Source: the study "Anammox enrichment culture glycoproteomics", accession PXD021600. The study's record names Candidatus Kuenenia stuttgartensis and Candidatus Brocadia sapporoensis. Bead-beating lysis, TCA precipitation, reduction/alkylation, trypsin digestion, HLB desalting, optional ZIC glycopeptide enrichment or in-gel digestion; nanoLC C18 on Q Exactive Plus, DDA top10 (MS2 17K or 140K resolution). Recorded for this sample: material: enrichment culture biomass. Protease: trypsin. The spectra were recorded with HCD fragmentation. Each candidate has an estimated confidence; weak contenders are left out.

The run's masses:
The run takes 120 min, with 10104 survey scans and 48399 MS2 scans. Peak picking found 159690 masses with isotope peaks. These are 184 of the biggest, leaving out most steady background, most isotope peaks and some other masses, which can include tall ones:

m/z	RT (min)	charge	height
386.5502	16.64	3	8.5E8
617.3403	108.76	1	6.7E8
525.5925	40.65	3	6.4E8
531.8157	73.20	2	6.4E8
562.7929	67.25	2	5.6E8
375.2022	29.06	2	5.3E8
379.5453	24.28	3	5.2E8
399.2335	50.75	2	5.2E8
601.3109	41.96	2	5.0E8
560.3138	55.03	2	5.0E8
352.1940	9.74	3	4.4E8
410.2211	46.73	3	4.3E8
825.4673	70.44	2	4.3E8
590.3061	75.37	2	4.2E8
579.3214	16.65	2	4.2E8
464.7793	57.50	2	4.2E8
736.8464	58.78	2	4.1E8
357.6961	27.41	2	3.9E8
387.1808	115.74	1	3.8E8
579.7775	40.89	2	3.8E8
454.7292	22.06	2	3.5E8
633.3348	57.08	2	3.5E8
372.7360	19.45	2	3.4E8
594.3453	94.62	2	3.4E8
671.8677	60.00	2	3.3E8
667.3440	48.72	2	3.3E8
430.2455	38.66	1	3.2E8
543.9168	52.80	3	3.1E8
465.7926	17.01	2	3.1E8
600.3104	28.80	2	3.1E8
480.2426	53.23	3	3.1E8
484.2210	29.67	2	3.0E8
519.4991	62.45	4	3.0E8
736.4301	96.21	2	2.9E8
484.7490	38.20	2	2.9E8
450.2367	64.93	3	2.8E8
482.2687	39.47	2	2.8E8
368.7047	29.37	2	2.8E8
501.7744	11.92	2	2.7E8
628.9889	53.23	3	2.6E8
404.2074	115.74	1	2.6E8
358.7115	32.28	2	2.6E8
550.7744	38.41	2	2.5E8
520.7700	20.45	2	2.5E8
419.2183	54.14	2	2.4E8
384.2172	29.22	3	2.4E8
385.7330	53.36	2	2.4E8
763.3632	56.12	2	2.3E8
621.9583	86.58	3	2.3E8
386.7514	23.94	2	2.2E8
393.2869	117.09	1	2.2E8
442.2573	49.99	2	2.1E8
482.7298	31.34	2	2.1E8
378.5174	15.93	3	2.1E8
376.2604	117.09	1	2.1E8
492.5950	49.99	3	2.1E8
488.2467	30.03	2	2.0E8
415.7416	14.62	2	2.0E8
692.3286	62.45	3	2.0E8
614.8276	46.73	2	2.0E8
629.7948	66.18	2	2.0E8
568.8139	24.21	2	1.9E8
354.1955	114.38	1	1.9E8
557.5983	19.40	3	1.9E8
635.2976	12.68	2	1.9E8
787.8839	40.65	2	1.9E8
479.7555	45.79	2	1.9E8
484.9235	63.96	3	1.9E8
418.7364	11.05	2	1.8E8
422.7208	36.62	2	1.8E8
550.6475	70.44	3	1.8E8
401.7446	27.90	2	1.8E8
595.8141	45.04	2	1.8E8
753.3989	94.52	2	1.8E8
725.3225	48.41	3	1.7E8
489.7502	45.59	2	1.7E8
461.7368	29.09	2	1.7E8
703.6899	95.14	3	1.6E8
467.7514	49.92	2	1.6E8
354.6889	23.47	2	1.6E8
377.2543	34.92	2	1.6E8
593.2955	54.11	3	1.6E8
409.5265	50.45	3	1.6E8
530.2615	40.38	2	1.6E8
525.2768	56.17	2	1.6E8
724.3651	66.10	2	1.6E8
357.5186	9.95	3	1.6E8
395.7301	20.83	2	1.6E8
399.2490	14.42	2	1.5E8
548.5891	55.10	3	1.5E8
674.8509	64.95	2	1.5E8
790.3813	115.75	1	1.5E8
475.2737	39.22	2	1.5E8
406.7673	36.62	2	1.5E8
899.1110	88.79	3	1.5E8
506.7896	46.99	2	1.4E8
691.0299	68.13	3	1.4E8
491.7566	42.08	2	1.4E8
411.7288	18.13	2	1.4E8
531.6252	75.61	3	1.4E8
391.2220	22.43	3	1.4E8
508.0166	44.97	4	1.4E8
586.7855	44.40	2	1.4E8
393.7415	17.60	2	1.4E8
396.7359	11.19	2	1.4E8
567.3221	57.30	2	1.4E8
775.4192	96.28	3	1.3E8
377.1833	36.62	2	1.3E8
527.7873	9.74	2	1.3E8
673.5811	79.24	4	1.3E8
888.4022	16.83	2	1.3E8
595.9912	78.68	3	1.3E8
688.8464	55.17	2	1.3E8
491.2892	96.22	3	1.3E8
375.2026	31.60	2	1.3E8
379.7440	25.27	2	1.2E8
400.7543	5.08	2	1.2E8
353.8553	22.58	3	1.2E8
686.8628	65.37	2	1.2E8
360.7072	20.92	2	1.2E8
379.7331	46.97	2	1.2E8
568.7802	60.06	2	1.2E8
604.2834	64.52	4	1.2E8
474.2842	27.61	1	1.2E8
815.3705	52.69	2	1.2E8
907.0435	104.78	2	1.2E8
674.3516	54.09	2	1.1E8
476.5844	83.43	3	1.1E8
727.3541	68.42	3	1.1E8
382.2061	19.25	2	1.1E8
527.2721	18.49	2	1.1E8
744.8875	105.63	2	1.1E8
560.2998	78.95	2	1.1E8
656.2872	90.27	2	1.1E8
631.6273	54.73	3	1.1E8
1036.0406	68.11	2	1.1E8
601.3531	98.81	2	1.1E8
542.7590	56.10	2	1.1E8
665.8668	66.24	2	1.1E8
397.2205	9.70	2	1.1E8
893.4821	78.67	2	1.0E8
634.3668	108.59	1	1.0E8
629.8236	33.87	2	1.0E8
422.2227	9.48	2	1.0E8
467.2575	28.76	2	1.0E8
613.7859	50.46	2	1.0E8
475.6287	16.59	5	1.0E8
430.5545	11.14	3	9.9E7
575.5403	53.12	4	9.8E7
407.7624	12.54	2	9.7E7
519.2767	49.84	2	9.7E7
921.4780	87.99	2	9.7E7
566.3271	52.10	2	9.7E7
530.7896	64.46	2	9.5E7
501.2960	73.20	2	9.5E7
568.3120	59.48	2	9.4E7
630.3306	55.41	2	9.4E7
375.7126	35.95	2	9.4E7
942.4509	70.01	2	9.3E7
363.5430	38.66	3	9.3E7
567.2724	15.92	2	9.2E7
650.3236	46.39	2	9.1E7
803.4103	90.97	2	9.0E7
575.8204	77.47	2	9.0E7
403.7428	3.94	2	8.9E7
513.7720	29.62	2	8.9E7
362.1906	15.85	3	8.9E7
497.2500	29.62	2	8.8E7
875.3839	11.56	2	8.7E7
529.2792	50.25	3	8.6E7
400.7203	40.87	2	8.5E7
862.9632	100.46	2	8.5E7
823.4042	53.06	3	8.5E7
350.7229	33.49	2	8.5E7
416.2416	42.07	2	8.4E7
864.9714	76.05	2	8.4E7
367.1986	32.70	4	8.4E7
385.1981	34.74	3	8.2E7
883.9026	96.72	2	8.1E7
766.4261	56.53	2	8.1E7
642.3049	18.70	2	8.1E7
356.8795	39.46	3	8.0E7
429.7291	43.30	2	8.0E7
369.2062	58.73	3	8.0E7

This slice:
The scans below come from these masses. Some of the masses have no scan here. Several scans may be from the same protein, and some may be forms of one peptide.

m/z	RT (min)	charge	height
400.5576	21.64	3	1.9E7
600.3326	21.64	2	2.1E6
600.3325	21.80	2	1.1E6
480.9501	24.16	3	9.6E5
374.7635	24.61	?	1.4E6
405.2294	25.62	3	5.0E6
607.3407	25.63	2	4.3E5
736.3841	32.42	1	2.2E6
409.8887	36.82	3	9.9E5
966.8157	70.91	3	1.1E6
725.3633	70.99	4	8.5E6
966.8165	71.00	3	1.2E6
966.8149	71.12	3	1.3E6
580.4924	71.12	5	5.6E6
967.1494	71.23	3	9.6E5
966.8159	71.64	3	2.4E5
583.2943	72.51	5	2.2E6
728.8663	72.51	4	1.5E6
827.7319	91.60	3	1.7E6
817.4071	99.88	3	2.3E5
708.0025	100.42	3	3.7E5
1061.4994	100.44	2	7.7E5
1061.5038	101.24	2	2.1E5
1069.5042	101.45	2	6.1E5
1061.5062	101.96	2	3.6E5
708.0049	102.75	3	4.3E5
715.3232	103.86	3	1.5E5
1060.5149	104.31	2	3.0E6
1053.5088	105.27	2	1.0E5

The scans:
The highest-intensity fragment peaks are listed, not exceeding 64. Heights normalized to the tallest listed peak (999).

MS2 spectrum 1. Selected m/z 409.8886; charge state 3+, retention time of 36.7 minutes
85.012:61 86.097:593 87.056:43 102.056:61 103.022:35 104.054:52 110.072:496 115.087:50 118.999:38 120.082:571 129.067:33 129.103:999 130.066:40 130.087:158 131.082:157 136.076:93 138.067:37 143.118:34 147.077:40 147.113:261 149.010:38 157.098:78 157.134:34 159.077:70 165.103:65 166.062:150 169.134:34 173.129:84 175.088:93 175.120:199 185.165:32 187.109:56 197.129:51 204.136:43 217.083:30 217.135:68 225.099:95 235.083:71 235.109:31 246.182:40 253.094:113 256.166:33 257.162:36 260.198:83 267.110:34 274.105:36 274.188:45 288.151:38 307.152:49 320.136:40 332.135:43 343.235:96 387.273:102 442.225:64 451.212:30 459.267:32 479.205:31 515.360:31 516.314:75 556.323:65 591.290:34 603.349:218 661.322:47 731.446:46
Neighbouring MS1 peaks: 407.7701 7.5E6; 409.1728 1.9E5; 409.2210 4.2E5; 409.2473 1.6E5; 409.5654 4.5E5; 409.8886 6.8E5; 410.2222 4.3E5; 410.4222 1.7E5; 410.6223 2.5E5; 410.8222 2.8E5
Labelled peaks: imm L/I = 86.097 | imm E = 102.056 | imm H = 110.072 | imm F = 120.082 | a1 = 138.067 | b1 = 166.062 | y1 = 175.120 | int(SE) = 217.083 | a2 = 225.099 | b2-H2O = 235.083 | b2 = 253.094 | y2-NH3 = 257.162 | y2 = 274.188 | b3-H2O = 332.135 | y3 = 387.273 | b4-H2O = 479.205 | y4 = 516.314 | y5 = 603.349 | y6 = 731.446
Interpretation: [Formyl]-HSPFKSELVR (more likely than not); alternatively HS[Formyl]PFKSELVR (less likely)

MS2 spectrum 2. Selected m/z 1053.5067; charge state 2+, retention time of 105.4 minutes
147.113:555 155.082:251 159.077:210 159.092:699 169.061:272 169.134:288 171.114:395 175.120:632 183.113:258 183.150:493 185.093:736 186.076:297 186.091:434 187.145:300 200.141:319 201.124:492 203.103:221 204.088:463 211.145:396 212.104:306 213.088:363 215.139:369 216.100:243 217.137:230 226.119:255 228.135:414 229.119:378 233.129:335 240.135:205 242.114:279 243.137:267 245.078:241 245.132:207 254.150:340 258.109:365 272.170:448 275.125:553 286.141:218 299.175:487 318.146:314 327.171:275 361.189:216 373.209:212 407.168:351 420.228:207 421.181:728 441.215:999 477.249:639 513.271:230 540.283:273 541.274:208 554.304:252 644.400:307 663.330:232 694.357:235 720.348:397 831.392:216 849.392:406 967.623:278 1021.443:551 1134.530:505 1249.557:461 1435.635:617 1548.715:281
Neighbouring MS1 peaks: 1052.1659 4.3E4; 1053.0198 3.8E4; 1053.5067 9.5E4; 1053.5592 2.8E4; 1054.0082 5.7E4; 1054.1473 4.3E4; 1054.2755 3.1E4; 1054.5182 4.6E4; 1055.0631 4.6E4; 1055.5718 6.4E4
Labelled peaks: y1 = 147.113 | imm W = 159.092 | b2-NH3 = 169.061 | b2 = 186.091 | int(DLG) = 286.141 | int(TTGL) = 373.209 | y3 = 420.228 | y4 = 477.249 | b6-H2O = 540.283 | y5 = 663.330 | y6 = 720.348 | y7 = 849.392 | y9 = 1021.443 | y10 = 1134.530 | y11 = 1249.557 | y12 = 1435.635 | y13 = 1548.715
Interpretation: GQTTGLIWDLGDEGWGSWK (almost certain)

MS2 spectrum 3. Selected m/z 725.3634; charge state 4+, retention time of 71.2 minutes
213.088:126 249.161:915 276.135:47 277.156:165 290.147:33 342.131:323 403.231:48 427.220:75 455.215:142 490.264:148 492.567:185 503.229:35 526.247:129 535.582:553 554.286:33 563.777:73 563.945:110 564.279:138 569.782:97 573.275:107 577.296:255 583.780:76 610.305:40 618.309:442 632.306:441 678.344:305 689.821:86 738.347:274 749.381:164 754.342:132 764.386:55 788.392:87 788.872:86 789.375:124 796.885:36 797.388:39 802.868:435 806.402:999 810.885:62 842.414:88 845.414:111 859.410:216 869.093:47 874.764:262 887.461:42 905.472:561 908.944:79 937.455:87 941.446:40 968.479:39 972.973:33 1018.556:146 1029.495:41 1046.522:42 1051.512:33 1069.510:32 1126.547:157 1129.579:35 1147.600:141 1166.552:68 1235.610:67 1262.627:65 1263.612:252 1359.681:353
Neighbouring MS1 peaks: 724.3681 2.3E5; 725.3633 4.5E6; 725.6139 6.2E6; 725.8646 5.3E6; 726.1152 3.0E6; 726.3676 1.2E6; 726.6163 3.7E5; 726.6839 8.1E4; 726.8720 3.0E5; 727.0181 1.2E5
Labelled peaks: int(PD) = 213.088 | a2 = 249.161 | b2 = 277.156 | y2 = 290.147 | int(PDE) = 342.131 | y3 = 403.231 | int(PDEI) = 455.215 | y4 = 490.264 | int(PDEIV) = 554.286 | y5 = 577.296 | y6 = 678.344 | y7 = 749.381 | int(PPFRHE) = 764.386 | y8-H2O = 788.392 | y8-NH3 = 789.375 | y8 = 806.402 | y23+++ = 842.414 | y24+++ = 874.764 | y9-H2O = 887.461 | y9 = 905.472 | y10 = 1018.556 | y11-H2O = 1129.579 | y11 = 1147.600 | y12 = 1262.627 | y13 = 1359.681
Interpretation: YLPPFRHEGFTGHPDEIVGATSSLDR (almost certain)

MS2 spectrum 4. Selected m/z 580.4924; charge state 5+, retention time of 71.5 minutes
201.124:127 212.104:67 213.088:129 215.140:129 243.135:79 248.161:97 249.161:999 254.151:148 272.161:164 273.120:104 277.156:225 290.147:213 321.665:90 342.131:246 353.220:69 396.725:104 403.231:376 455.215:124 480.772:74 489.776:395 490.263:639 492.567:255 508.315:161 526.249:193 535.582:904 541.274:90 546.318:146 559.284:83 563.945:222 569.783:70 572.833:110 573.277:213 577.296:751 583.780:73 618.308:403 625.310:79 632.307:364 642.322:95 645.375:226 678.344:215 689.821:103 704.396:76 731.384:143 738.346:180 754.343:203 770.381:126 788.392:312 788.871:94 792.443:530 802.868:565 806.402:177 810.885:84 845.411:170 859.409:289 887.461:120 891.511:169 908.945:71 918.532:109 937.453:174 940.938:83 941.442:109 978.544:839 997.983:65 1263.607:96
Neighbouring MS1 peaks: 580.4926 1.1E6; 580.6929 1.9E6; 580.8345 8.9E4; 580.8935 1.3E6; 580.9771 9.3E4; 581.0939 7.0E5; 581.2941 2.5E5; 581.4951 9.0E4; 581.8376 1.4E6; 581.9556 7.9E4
Same neutral mass as scan 3, at another charge and at about the same time. Shared peaks include that scan's b2, y2, y3, y4, y5, y6 and y8.
Labelled peaks: a2 = 249.161 | y2-NH3 = 273.120 | b2 = 277.156 | y2 = 290.147 | int(PDE) = 342.131 | y3 = 403.231 | int(PDEI) = 455.215 | y4 = 490.263 | y5-H2O = 559.284 | y5 = 577.296 | y6 = 678.344 | b13++ = 770.381 | y8-H2O = 788.392 | y8 = 806.402 | y9-H2O = 887.461 | b16++ = 940.938 | b16++ isotope = 941.442
Interpretation: YLPPFRHEGFTGHPDEIVGATSSLDR (highly likely)

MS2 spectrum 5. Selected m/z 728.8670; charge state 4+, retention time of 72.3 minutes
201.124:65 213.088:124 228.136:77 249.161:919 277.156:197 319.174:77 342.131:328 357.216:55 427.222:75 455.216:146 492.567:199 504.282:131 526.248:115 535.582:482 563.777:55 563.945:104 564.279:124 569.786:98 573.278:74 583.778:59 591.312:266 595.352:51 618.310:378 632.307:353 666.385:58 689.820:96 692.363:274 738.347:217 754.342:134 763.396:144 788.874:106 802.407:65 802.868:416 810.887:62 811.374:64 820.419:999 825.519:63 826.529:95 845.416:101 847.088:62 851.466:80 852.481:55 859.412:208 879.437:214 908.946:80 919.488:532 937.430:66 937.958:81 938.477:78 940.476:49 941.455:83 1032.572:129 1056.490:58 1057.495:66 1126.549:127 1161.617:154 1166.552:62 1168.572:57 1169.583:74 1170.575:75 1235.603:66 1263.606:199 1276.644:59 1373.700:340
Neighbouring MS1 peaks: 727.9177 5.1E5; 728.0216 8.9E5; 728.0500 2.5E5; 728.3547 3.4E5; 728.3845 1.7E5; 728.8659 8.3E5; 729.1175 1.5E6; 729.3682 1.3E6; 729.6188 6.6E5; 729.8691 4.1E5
Labelled peaks: none
Interpretation: none found

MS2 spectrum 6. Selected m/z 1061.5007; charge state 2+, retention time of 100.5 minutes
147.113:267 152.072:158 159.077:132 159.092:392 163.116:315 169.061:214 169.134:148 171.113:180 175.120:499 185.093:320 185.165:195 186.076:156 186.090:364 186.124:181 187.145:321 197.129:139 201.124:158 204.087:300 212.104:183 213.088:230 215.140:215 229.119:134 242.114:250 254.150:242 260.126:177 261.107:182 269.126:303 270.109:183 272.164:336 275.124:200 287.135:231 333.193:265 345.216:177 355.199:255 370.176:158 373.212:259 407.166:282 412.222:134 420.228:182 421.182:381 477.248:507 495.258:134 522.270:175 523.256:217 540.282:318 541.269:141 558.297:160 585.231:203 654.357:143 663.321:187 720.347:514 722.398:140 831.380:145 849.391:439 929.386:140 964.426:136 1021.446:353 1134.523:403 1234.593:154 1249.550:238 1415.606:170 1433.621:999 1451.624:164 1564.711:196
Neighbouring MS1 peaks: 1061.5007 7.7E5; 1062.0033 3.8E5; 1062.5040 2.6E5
Relative to scan 2, this peptide measures about 15.99 Da heavier. Recurring here: that scan's y3, y4, y5, y6, y7, y9, y10 and y11. Moved by the same mass: scan 2's y12 to 1451.624, y13 to 1564.711.
Labelled peaks: y1 = 147.113 | int(TG) = 159.077 | imm W = 159.092 | b2-NH3 = 169.061 | int(GL) = 171.113 | b2 = 186.090 | int(DL-CO) = 201.124 | int(DL) = 229.119 | int(TTG-H2O) = 242.114 | int(TGL-H2O) = 254.150 | int(TTG) = 260.126 | b3-H2O = 269.126 | b3-NH3 = 270.109 | int(TGL) = 272.164 | b3 = 287.135 | y2 = 333.193 | b4-H2O = 370.176 | int(TTGL) = 373.212 | y3 = 420.228 | y4 = 477.248 | b6-H2O = 540.282 | b6-NH3 = 541.269 | b6 = 558.297 | y5 = 663.321 | y6 = 720.347 | y7-H2O = 831.380 | y7 = 849.391 | y8 = 964.426 | y9 = 1021.446 | y10 = 1134.523 | y11 = 1249.550 | y12-H2O = 1433.621 | y12 = 1451.624 | y13 = 1564.711
Interpretation: GQTTGLIW[Oxidation]DLGDEGWGSWK (highly likely)

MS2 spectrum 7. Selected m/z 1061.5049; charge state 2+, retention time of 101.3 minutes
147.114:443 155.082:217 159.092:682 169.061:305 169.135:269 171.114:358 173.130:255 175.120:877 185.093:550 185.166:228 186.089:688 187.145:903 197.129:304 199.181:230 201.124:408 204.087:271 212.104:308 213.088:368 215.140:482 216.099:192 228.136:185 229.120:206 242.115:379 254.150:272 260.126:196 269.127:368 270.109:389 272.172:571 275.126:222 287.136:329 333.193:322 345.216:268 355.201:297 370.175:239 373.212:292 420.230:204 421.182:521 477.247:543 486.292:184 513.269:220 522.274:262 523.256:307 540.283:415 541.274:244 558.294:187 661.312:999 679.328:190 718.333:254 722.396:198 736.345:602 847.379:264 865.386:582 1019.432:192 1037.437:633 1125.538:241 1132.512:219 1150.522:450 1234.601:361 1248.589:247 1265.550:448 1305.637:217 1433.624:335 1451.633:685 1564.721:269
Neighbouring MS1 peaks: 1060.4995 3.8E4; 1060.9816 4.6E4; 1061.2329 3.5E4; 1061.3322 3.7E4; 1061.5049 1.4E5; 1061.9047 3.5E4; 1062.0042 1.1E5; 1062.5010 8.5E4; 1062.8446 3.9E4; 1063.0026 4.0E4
The same precursor as scan 6. A modification may sit on another residue here, which would move the fragments between the two sites. The peaks in common include scan 6's b3, b6, y1, y2, y3, y4, y12 and y13.
Labelled peaks: y1 = 147.114 | imm W = 159.092 | b2-NH3 = 169.061 | int(GL) = 171.114 | b2 = 186.089 | int(DL-CO) = 201.124 | int(DL) = 229.120 | int(TTG-H2O) = 242.115 | int(TTG) = 260.126 | b3-H2O = 269.127 | b3-NH3 = 270.109 | b3 = 287.136 | y2 = 333.193 | b4-H2O = 370.175 | int(TTGL) = 373.212 | y3 = 420.230 | y4 = 477.247 | b6-H2O = 540.283 | b6 = 558.294 | y5-H2O = 661.312 | y5 = 679.328 | y6-H2O = 718.333 | y6 = 736.345 | y7-H2O = 847.379 | y7 = 865.386 | y9-H2O = 1019.432 | y9 = 1037.437 | y10-H2O = 1132.512 | y10 = 1150.522 | y11 = 1265.550 | y12-H2O = 1433.624 | y12 = 1451.633 | y13 = 1564.721
Interpretation: GQTTGLIWDLGDEGW[Oxidation]GSWK (highly likely)

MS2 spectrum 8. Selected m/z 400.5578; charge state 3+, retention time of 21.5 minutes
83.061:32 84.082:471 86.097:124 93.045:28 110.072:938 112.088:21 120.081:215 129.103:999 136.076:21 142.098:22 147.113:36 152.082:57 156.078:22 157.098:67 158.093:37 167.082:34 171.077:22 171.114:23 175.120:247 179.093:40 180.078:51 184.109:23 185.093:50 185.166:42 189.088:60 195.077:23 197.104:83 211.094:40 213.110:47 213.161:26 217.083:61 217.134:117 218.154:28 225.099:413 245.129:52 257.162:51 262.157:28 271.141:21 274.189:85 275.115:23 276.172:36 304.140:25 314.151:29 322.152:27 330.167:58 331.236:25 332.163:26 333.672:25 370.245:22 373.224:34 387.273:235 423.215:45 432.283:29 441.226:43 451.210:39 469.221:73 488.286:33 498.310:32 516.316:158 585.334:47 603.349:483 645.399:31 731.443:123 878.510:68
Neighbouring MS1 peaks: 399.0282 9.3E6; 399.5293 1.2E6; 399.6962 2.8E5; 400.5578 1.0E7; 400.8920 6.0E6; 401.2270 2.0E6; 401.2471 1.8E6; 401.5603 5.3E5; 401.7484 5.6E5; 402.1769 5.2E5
Labelled peaks: imm K-NH3 = 84.082 | imm L/I = 86.097 | imm H = 110.072 | imm R-NH3 = 112.088 | imm F = 120.081 | int(SP-CO) = 157.098 | y1-NH3 = 158.093 | int(SP-H2O) = 167.082 | y1 = 175.120 | int(SP) = 185.093 | int(LV-CO) = 185.166 | int(SE-CO) = 189.088 | a2 = 197.104 | int(LV) = 213.161 | int(SE) = 217.083 | int(PF-CO) = 217.134 | b2 = 225.099 | int(PF) = 245.129 | y2-NH3 = 257.162 | y2 = 274.189 | int(FK) = 276.172 | b3-H2O = 304.140 | int(SPF-H2O) = 314.151 | b3 = 322.152 | int(SEL) = 330.167 | int(SPF) = 332.163 | b6-H2O++ = 333.672 | y3-NH3 = 370.245 | int(PFK) = 373.224 | y3 = 387.273 | a4 = 441.226 | b4-H2O = 451.210 | b4 = 469.221 | y8++ = 488.286 | y4-H2O = 498.310 | y4 = 516.316 | y5-H2O = 585.334 | y5 = 603.349 | y6 = 731.443 | y7 = 878.510
Interpretation: HSPFKSELVR (almost certain)

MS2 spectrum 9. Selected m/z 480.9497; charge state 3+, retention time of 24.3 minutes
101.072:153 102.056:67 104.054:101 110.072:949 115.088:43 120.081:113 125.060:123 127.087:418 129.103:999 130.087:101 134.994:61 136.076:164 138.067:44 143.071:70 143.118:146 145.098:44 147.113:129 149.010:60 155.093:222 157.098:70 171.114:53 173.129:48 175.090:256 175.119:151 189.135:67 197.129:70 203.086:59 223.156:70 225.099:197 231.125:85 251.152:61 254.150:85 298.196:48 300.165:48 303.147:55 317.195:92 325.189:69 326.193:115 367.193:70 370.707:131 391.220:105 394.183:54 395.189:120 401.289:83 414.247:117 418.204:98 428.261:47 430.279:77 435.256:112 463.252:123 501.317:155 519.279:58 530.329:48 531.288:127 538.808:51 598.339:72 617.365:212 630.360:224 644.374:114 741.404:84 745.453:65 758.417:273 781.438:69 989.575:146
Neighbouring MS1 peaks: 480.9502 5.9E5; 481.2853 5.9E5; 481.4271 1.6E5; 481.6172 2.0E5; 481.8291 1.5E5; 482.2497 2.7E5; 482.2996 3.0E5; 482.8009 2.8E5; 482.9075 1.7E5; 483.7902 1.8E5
Labelled peaks: imm H = 110.072 | imm F = 120.081 | y1 = 175.119 | b9-NH3++ = 519.279 | y4 = 530.329 | y9++ = 538.808 | y10-H2O++ = 598.339 | y5 = 617.365 | y6 = 745.453 | y8 = 989.575
Interpretation: VKHSPFKSE[Methyl]LVR (about even); alternatively VKHSPFKSELVR[Methyl] (less likely)

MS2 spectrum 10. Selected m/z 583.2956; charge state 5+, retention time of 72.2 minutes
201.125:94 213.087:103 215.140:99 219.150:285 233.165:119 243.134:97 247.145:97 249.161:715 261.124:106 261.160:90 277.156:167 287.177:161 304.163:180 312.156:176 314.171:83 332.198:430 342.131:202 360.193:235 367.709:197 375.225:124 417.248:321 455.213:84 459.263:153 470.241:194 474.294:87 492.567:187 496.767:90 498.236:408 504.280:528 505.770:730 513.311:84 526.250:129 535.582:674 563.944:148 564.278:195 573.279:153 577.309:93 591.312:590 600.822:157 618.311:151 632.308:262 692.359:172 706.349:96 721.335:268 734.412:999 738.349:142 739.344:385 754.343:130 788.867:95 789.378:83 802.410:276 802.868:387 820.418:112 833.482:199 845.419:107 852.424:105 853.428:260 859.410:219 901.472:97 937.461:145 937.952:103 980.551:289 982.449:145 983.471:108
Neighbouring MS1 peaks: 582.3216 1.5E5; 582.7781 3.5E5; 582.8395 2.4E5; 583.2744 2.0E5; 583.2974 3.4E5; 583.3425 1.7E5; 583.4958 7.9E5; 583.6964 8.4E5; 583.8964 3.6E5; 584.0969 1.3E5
Labelled peaks: none
Interpretation: none found

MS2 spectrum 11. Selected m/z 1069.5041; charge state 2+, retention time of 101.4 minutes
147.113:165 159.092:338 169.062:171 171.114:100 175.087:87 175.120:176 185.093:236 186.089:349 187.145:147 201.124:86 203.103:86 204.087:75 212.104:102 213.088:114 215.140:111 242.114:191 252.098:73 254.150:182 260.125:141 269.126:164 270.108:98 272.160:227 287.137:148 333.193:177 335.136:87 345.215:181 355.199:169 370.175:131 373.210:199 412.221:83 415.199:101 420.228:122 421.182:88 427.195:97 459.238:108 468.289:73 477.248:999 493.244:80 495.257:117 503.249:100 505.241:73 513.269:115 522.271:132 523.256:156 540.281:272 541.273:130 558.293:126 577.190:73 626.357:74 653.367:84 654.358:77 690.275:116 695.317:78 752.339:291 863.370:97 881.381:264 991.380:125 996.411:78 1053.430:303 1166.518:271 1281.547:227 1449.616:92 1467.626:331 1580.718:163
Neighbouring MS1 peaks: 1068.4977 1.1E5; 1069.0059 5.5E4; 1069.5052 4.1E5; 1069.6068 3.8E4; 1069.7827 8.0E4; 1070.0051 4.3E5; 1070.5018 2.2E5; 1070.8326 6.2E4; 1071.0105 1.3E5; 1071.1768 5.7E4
Against scan 2, the neutral mass is about 31.99 Da heavier. Shared peaks include that scan's b2, y1, y3 and y4. Moved by the same mass: scan 2's y5 to 695.317, y6 to 752.339, y7 to 881.381, y9 to 1053.430, y10 to 1166.518.
Labelled peaks: y1 = 147.113 | imm W = 159.092 | b2-NH3 = 169.062 | int(GL) = 171.114 | int(TT-H2O) = 185.093 | b2 = 186.089 | int(TT) = 203.103 | int(TTG-H2O) = 242.114 | int(TGL-H2O) = 254.150 | int(TTG) = 260.125 | b3-H2O = 269.126 | b3-NH3 = 270.108 | int(TGL) = 272.160 | b3 = 287.137 | y2 = 333.193 | b4-H2O = 370.175 | int(TTGL) = 373.210 | int(IWD) = 415.199 | y3 = 420.228 | b5-H2O = 427.195 | y4-H2O = 459.238 | y4 = 477.248 | b6-H2O = 540.281 | b6 = 558.293 | b7-H2O = 653.367 | y5 = 695.317 | y6 = 752.339 | y7-H2O = 863.370 | y7 = 881.381 | y8 = 996.411 | y9 = 1053.430 | y10 = 1166.518 | y11 = 1281.547 | y12-H2O = 1449.616 | y12 = 1467.626 | y13 = 1580.718
Interpretation: GQTTGLIWDLGDEGW[Dioxidation]GSWK (highly likely)

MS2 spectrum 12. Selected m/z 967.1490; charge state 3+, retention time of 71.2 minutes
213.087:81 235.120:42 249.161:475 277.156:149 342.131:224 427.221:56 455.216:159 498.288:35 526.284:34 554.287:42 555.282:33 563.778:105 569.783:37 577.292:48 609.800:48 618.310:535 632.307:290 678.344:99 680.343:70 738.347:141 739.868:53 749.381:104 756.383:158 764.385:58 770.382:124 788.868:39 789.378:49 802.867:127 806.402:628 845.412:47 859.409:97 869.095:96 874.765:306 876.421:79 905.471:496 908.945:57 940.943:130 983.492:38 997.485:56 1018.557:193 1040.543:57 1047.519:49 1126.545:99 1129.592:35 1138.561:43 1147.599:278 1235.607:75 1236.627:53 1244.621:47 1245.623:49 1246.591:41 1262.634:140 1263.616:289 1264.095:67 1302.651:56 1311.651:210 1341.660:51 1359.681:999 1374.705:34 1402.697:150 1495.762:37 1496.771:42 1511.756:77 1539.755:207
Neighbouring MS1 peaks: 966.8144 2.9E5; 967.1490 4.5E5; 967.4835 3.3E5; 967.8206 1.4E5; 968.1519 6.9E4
Labelled peaks: int(PD) = 213.087 | int(HP) = 235.120 | a2 = 249.161 | b2 = 277.156 | int(PDE) = 342.131 | int(PDEI) = 455.216 | int(PDEIV) = 554.287 | y5 = 577.292 | y6 = 678.344 | y13++ = 680.343 | y14-H2O++ = 739.868 | y7 = 749.381 | int(PPFRHE) = 764.385 | b13++ = 770.382 | y8-NH3 = 789.378 | y8 = 806.402 | y24+++ = 874.765 | b15++ = 876.421 | y9 = 905.471 | b16++ = 940.943 | b17++ = 997.485 | y10 = 1018.557 | b8 = 1040.543 | y11-H2O = 1129.592 | y11 = 1147.599 | b10 = 1244.621 | b10 isotope = 1245.623 | y12 = 1262.634 | y24++ = 1311.651 | y13-H2O = 1341.660 | y13 = 1359.681 | a12 = 1374.705 | b12 = 1402.697 | a13 = 1511.756 | b13 = 1539.755
Interpretation: YLPPFRHEGFTGHPDEIVGATSSLDR with an M+1 precursor (almost certain)

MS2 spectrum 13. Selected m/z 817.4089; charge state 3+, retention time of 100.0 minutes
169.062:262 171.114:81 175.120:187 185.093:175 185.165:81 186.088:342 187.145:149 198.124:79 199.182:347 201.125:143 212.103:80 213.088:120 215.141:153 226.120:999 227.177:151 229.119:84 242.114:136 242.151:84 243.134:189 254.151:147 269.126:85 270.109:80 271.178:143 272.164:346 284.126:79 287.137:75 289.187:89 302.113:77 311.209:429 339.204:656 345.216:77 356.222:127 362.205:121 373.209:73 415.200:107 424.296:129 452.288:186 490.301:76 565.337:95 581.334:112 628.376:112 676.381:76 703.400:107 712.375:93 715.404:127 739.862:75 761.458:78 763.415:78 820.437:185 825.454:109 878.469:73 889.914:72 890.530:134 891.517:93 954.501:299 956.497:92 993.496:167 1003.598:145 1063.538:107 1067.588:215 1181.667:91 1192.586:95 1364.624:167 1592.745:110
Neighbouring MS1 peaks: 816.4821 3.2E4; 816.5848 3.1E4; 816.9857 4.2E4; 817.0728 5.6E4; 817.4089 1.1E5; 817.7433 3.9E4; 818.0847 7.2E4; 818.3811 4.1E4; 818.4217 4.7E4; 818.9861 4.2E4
Labelled peaks: b2-NH3 = 169.062 | b2 = 186.088 | b3-H2O = 269.126 | b3-NH3 = 270.109 | b3 = 287.137 | y3 = 362.205 | y6-H2O++ = 373.209 | y4 = 490.301 | y5 = 676.381 | y6 = 763.415 | y7 = 820.437 | y15++ = 889.914 | y9 = 1063.538 | y10 = 1192.586 | y12 = 1364.624 | y14 = 1592.745
Interpretation: GQTTGLIWDLGDEGWGSWKNTK with an M+1 precursor (highly likely)

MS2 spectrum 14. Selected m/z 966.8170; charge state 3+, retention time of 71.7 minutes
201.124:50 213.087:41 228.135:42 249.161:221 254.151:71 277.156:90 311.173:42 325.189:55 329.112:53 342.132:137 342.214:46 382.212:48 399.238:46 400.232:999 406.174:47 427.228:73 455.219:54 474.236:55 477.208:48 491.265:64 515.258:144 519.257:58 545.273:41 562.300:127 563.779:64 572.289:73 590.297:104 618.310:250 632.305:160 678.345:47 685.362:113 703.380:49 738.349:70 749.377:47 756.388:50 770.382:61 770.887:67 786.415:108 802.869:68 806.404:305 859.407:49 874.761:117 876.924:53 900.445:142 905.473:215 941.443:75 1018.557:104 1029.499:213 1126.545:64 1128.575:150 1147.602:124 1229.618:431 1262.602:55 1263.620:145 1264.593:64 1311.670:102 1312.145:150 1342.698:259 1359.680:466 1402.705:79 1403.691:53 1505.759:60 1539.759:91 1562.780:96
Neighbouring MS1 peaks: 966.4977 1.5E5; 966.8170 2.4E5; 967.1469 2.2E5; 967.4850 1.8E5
The same neutral mass as scan 4, at another charge and at about the same time. The peaks in common include that scan's b2, b13++, y6 and y8.
Labelled peaks: int(VGA) = 228.135 | a2 = 249.161 | b2 = 277.156 | int(PDE) = 342.132 | int(PDEI) = 455.219 | y6 = 678.345 | y7 = 749.377 | b13++ = 770.382 | b13++ isotope = 770.887 | y8 = 806.404 | y24+++ = 874.761 | y9 = 905.473 | y10 = 1018.557 | y11 = 1147.602 | y13 = 1359.680 | b12 = 1402.705 | b13 = 1539.759
Interpretation: YLPPFRHEGFTGHPDEIVGATSSLDR (highly likely)
Looks chimeric with: ALGGAGYITVENTAVDPAGR (2+, m/z 966.50): y4 = 400.232 | y5 = 515.258 | b7 = 590.297 | y7 = 685.362 | b8 = 703.380 | y8 = 786.415 | y10 = 1029.499 | y11 = 1128.575 | y12 = 1229.618 | y13 = 1342.698 | y14 = 1505.759 | y15 = 1562.780

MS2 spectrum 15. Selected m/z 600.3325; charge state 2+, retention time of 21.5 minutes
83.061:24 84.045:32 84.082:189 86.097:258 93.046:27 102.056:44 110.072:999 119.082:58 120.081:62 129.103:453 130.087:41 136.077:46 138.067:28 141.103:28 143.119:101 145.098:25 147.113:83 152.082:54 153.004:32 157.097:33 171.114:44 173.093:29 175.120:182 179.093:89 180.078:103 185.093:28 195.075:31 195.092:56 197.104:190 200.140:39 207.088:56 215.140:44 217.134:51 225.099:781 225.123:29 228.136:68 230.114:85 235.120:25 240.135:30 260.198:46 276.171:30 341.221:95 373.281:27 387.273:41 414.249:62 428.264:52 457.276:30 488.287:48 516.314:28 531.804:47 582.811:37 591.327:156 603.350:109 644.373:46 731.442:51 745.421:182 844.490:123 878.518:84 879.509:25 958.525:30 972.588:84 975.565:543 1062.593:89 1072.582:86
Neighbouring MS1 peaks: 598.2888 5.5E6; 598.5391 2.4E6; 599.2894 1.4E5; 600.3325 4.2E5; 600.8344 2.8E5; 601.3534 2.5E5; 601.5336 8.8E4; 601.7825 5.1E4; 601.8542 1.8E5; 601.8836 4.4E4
Same neutral mass as scan 8, in a different charge state and at about the same time. The peaks in common include scan 8's b2, y1, y3, y4, y5, y6, y7 and y8++.
Labelled peaks: imm E-H2O = 84.045 | imm K-NH3 = 84.082 | imm L/I = 86.097 | imm E = 102.056 | imm H = 110.072 | imm F = 120.081 | int(SP-CO) = 157.097 | y1 = 175.120 | int(SP) = 185.093 | a2 = 197.104 | b2-H2O = 207.088 | b2 = 225.099 | int(FK) = 276.171 | y3 = 387.273 | y8++ = 488.287 | y4 = 516.314 | y9++ = 531.804 | precursor-H2O++ = 591.327 | y5 = 603.350 | y6 = 731.442 | y7 = 878.518 | y8 = 975.565 | y9 = 1062.593
Interpretation: HSPFKSELVR (almost certain)

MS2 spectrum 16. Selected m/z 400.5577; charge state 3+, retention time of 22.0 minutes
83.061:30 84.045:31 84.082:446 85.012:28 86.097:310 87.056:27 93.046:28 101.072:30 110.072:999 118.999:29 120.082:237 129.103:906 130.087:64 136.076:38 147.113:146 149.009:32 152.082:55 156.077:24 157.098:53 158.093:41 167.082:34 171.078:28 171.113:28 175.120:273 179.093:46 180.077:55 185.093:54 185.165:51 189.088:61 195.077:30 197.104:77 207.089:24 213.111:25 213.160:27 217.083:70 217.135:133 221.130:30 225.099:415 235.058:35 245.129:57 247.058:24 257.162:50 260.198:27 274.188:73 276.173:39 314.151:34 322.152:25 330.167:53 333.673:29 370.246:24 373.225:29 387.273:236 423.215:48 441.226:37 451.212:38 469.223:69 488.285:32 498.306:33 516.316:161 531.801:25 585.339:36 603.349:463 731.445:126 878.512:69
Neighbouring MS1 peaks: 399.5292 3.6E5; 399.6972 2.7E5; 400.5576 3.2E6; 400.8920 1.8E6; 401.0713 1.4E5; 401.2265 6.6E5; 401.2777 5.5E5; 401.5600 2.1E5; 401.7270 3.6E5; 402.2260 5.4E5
The same precursor as scan 8 and at about the same time. Shared peaks include that scan's y1, y2, y3, y4, y5, y6, y7 and y8++.
Labelled peaks: imm E-H2O = 84.045 | imm K-NH3 = 84.082 | imm L/I = 86.097 | imm H = 110.072 | imm F = 120.082 | int(SP-CO) = 157.098 | y1-NH3 = 158.093 | int(SP-H2O) = 167.082 | y1 = 175.120 | int(SP) = 185.093 | int(LV-CO) = 185.165 | int(SE-CO) = 189.088 | a2 = 197.104 | b2-H2O = 207.089 | int(LV) = 213.160 | int(SE) = 217.083 | int(PF-CO) = 217.135 | b2 = 225.099 | int(PF) = 245.129 | y2-NH3 = 257.162 | y2 = 274.188 | int(FK) = 276.173 | b3 = 322.152 | int(SEL) = 330.167 | b6-H2O++ = 333.673 | y3-NH3 = 370.246 | int(PFK) = 373.225 | y3 = 387.273 | a4 = 441.226 | b4-H2O = 451.212 | b4 = 469.223 | y8++ = 488.285 | y4-H2O = 498.306 | y4 = 516.316 | y9++ = 531.801 | y5-H2O = 585.339 | y5 = 603.349 | y6 = 731.445 | y7 = 878.512
Interpretation: HSPFKSELVR (almost certain)

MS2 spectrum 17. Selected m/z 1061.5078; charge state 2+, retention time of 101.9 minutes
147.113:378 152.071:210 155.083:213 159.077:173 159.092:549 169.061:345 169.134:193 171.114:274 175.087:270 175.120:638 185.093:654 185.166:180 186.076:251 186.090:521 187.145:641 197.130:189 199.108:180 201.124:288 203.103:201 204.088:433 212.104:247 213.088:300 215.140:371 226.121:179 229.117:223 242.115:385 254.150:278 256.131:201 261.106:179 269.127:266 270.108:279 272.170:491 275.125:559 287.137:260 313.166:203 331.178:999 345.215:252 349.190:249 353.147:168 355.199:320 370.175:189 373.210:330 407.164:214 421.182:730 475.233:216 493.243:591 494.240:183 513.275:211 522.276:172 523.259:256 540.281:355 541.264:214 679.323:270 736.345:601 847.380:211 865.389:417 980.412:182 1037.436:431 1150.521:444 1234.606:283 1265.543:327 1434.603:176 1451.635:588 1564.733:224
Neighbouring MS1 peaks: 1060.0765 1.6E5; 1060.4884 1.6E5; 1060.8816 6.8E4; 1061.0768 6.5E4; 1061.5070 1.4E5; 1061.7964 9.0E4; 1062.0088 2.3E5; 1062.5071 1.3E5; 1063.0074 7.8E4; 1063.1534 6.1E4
Same precursor as scan 7. A modification may sit on another residue here, which would move the fragments between the two sites. Recurring here: that scan's y1, y5, y6, y7, y9, y10, y11 and y12.
Labelled peaks: y1 = 147.113 | imm W = 159.092 | b2-NH3 = 169.061 | b2 = 186.090 | b3-H2O = 269.127 | b3-NH3 = 270.108 | b3 = 287.137 | y2-H2O = 331.178 | y2 = 349.190 | b4-H2O = 370.175 | int(TTGL) = 373.210 | y4-H2O = 475.233 | y4 = 493.243 | b6-H2O = 540.281 | b6-NH3 = 541.264 | y5 = 679.323 | y6 = 736.345 | y7-H2O = 847.380 | y7 = 865.389 | y8 = 980.412 | y9 = 1037.436 | y10 = 1150.521 | y11 = 1265.543 | y12-NH3 = 1434.603 | y12 = 1451.635
Interpretation: GQTTGLIWDLGDEGWGSW[Oxidation]K (highly likely)

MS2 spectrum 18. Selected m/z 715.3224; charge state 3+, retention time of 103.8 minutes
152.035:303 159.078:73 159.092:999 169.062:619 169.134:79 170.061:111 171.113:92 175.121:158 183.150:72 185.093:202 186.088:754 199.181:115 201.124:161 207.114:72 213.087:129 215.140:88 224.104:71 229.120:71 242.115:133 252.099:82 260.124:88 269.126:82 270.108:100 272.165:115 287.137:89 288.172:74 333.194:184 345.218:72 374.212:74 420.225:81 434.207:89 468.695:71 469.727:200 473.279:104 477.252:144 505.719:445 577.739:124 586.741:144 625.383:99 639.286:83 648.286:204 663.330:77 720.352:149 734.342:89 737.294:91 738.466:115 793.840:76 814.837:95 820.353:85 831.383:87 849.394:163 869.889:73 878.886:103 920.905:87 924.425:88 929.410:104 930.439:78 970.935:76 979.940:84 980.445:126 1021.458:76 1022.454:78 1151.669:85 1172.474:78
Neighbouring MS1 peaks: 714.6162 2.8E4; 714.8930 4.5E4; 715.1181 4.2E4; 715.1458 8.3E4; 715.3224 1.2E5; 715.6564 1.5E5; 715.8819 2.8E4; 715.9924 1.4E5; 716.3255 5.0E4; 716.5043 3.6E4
Labelled peaks: none
Interpretation: no confident match

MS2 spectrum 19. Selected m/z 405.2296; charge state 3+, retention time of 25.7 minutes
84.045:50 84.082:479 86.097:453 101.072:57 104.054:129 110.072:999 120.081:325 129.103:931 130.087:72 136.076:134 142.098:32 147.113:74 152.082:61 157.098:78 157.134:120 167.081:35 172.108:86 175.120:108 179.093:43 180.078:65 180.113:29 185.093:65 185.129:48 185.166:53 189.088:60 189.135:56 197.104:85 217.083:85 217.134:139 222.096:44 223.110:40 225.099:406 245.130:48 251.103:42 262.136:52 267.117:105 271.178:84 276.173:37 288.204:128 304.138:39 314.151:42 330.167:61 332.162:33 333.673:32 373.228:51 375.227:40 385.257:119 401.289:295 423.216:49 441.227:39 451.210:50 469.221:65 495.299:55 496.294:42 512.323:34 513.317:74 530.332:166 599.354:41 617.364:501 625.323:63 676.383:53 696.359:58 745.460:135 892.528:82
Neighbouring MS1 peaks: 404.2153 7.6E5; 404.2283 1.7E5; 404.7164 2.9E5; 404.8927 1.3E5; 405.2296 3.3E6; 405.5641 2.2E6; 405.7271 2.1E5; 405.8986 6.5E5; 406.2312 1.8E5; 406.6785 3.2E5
Relative to scan 8, the neutral mass is about 14.02 Da heavier. The peaks in common include that scan's b2 and b4. Shifted by that mass: scan 8's y1 to 189.135, y2 to 288.204, y3 to 401.289, y4 to 530.332, y5 to 617.364.
Labelled peaks: imm E-H2O = 84.045 | imm K-NH3 = 84.082 | imm L/I = 86.097 | imm H = 110.072 | imm F = 120.081 | int(SP-CO) = 157.098 | int(SP-H2O) = 167.081 | y1-NH3 = 172.108 | int(SP) = 185.093 | int(SE-CO) = 189.088 | y1 = 189.135 | a2 = 197.104 | int(SE) = 217.083 | int(PF-CO) = 217.134 | b2 = 225.099 | int(PF) = 245.130 | y2-NH3 = 271.178 | int(FK) = 276.173 | y2 = 288.204 | int(SPF-H2O) = 314.151 | int(SEL) = 330.167 | int(SPF) = 332.162 | b6-H2O++ = 333.673 | y3 = 401.289 | a4 = 441.227 | b4-H2O = 451.210 | b4 = 469.221 | y8++ = 495.299 | y4-H2O = 512.323 | y4 = 530.332 | y5-H2O = 599.354 | y5 = 617.364 | y6 = 745.460 | y7 = 892.528
Interpretation: HSPFKSELVR[Methyl] (highly likely)

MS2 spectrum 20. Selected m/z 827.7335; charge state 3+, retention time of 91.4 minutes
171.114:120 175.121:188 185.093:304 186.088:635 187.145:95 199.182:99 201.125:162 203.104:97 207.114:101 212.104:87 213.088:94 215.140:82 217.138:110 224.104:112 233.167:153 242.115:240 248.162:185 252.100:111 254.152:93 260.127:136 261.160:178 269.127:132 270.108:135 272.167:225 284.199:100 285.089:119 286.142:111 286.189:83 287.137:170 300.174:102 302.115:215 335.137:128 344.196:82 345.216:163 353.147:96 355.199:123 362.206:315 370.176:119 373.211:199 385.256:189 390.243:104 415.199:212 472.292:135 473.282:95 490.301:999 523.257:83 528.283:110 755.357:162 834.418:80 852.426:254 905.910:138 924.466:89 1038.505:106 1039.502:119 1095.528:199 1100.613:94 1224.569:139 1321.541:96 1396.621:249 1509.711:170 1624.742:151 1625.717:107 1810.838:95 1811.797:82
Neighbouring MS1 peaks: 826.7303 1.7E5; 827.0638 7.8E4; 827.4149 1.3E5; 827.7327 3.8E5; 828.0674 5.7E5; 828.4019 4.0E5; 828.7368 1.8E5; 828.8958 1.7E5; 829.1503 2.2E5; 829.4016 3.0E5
Against scan 11, the neutral mass is about 343.19 Da heavier. The peaks in common include that scan's b2 and b3. Shifted by that mass: that scan's y1 to 490.301 (y4 here), y5 to 1038.505 (y8 here), y6 to 1095.528 (y9 here), y7 to 1224.569 (y10 here), y9 to 1396.621 (y12 here).
Labelled peaks: int(GL) = 171.114 | int(TT-H2O) = 185.093 | b2 = 186.088 | int(TT) = 203.104 | int(TTG-H2O) = 242.115 | y2 = 248.162 | int(TTG) = 260.127 | b3-H2O = 269.127 | b3-NH3 = 270.108 | int(GLI) = 284.199 | int(DLG) = 286.142 | b3 = 287.137 | int(IW) = 300.174 | int(WD) = 302.115 | y3-H2O = 344.196 | y3 = 362.206 | b4-H2O = 370.176 | int(TTGL) = 373.211 | int(IWD) = 415.199 | y4-H2O = 472.292 | y4 = 490.301 | int(LIWD) = 528.283 | y13++ = 755.357 | y7-H2O = 834.418 | y7 = 852.426 | y15++ = 905.910 | y8 = 1038.505 | y8 isotope = 1039.502 | y9 = 1095.528 | y10 = 1224.569 | y12 = 1396.621 | y13 = 1509.711 | y14 = 1624.742
Interpretation: GQTTGLIWDLGDEGWGSW[Dioxidation]KNTK (highly likely)

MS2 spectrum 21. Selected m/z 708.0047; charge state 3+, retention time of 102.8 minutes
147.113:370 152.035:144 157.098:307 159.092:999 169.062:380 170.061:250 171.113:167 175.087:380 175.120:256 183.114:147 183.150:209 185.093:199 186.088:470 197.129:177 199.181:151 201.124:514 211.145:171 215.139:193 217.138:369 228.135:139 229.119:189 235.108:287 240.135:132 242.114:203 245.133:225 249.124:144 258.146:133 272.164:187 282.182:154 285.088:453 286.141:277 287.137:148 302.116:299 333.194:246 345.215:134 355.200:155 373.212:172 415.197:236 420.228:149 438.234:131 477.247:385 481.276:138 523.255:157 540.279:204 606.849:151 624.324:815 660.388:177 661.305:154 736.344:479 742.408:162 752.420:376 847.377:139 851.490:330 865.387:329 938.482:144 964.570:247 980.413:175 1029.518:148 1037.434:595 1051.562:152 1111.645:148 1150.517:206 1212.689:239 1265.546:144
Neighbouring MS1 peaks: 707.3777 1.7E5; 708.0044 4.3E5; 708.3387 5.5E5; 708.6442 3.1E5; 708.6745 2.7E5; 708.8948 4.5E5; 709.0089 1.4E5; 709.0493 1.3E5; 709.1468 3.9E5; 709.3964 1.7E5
The same neutral mass as scan 7, in a different charge state. The peaks in common include that scan's y2, y3, y4, y6, y7, y9, y10 and y11.
Labelled peaks: y1 = 147.113 | imm W = 159.092 | b2-NH3 = 169.062 | b2 = 186.088 | int(TGL) = 272.164 | int(DLG) = 286.141 | b3 = 287.137 | y2 = 333.194 | int(TTGL) = 373.212 | int(IWD) = 415.197 | y3 = 420.228 | y4 = 477.247 | b6-H2O = 540.279 | y5-H2O = 661.305 | y6 = 736.344 | y7-H2O = 847.377 | y7 = 865.387 | y8 = 980.413 | y9 = 1037.434 | y10 = 1150.517 | y11 = 1265.546
Interpretation: GQTTGLIWDLGDEGW[Oxidation]GSWK (more likely than not)

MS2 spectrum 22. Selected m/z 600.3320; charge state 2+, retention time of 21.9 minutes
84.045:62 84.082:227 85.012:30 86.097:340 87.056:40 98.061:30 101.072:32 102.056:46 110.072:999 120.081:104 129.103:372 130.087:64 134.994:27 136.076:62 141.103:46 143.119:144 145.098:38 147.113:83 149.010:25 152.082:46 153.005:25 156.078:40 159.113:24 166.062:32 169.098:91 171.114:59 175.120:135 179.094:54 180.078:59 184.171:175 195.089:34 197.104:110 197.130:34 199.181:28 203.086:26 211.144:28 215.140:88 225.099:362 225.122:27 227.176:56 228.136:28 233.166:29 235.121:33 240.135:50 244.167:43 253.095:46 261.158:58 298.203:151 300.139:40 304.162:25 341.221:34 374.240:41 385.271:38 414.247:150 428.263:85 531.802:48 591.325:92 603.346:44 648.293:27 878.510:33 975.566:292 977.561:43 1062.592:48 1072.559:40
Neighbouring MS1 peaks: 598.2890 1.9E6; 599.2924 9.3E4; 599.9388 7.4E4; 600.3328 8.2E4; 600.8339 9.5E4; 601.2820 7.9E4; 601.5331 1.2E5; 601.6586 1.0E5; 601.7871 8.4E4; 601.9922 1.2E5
Same precursor as scan 15 and at about the same time. The peaks in common include that scan's b2, y1, y5, y7, y8, y9 and y9++.
Labelled peaks: imm E-H2O = 84.045 | imm K-NH3 = 84.082 | imm L/I = 86.097 | imm E = 102.056 | imm H = 110.072 | imm F = 120.081 | y1 = 175.120 | a2 = 197.104 | b2 = 225.099 | y9++ = 531.802 | precursor-H2O++ = 591.325 | y5 = 603.346 | y7 = 878.510 | y8 = 975.566 | y9 = 1062.592
Interpretation: HSPFKSELVR (almost certain)

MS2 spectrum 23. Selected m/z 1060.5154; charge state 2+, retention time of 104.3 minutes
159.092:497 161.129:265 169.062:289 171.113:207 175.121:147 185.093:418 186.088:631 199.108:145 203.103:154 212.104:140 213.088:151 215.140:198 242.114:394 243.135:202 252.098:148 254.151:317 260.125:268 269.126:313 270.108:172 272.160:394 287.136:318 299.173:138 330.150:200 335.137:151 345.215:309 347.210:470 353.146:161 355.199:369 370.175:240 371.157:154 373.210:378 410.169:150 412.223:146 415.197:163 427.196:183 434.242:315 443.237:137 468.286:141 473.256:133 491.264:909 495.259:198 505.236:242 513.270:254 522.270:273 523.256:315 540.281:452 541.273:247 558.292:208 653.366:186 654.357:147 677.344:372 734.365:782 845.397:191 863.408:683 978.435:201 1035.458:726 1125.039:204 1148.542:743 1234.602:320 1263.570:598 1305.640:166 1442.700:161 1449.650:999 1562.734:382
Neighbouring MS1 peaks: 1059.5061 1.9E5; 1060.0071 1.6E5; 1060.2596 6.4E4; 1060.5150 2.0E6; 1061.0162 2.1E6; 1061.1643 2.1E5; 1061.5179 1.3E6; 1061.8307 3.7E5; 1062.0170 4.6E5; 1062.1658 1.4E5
Labelled peaks: none
Interpretation: unassigned

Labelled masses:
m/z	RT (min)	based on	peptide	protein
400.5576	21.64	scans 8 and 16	HSPFKSELVR	kuste2860
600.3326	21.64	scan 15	HSPFKSELVR	kuste2860
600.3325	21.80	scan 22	HSPFKSELVR	kuste2860
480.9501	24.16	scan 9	VKHSPFKSE[Methyl]LVR (only a guess)	kuste2860, if the peptide is right
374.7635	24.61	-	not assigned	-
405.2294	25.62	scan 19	HSPFKSELVR[Methyl]	kuste2860
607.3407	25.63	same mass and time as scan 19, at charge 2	HSPFKSELVR[Methyl]	kuste2860
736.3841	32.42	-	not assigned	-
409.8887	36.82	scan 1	[Formyl]-HSPFKSELVR (site uncertain)	kuste2860
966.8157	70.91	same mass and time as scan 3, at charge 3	YLPPFRHEGFTGHPDEIVGATSSLDR	kuste2860
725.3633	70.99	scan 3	YLPPFRHEGFTGHPDEIVGATSSLDR	kuste2860
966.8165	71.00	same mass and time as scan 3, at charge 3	YLPPFRHEGFTGHPDEIVGATSSLDR	kuste2860
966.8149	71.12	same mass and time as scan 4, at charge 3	YLPPFRHEGFTGHPDEIVGATSSLDR	kuste2860
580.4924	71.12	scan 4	YLPPFRHEGFTGHPDEIVGATSSLDR	kuste2860
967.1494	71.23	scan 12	YLPPFRHEGFTGHPDEIVGATSSLDR with an M+1 precursor	kuste2860
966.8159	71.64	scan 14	YLPPFRHEGFTGHPDEIVGATSSLDR	kuste2860
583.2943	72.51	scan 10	not assigned	-
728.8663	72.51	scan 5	not assigned	-
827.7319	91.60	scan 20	GQTTGLIWDLGDEGWGSW[Dioxidation]KNTK	kuste2860
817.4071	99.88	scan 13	GQTTGLIWDLGDEGWGSWKNTK with an M+1 precursor	kuste2860
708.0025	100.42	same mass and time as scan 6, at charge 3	GQTTGLIW[Oxidation]DLGDEGWGSWK	kuste2860
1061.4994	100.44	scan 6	GQTTGLIW[Oxidation]DLGDEGWGSWK	kuste2860
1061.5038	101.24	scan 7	GQTTGLIWDLGDEGW[Oxidation]GSWK	kuste2860
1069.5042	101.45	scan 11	GQTTGLIWDLGDEGW[Dioxidation]GSWK	kuste2860
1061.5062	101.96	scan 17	GQTTGLIWDLGDEGWGSW[Oxidation]K	kuste2860
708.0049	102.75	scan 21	GQTTGLIWDLGDEGW[Oxidation]GSWK (uncertain)	kuste2860, if the peptide is right
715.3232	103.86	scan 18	not assigned	-
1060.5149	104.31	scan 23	not assigned	-
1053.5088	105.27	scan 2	GQTTGLIWDLGDEGWGSWK	kuste2860

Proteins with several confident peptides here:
- Scans 1, 2, 3, 4, 6, 7, 8, 11, 12, 13, 14, 15, 16, 17, 19, 20 and 22: 4 peptides of Hydrazine synthase subunit gamma (kuste2860, Q1Q0T3, Kuenenia stuttgartiensis). These scans cover residues 74-83, 110-131 and 138-163 of its 353 residues. Scans 9 and 21 may belong here too.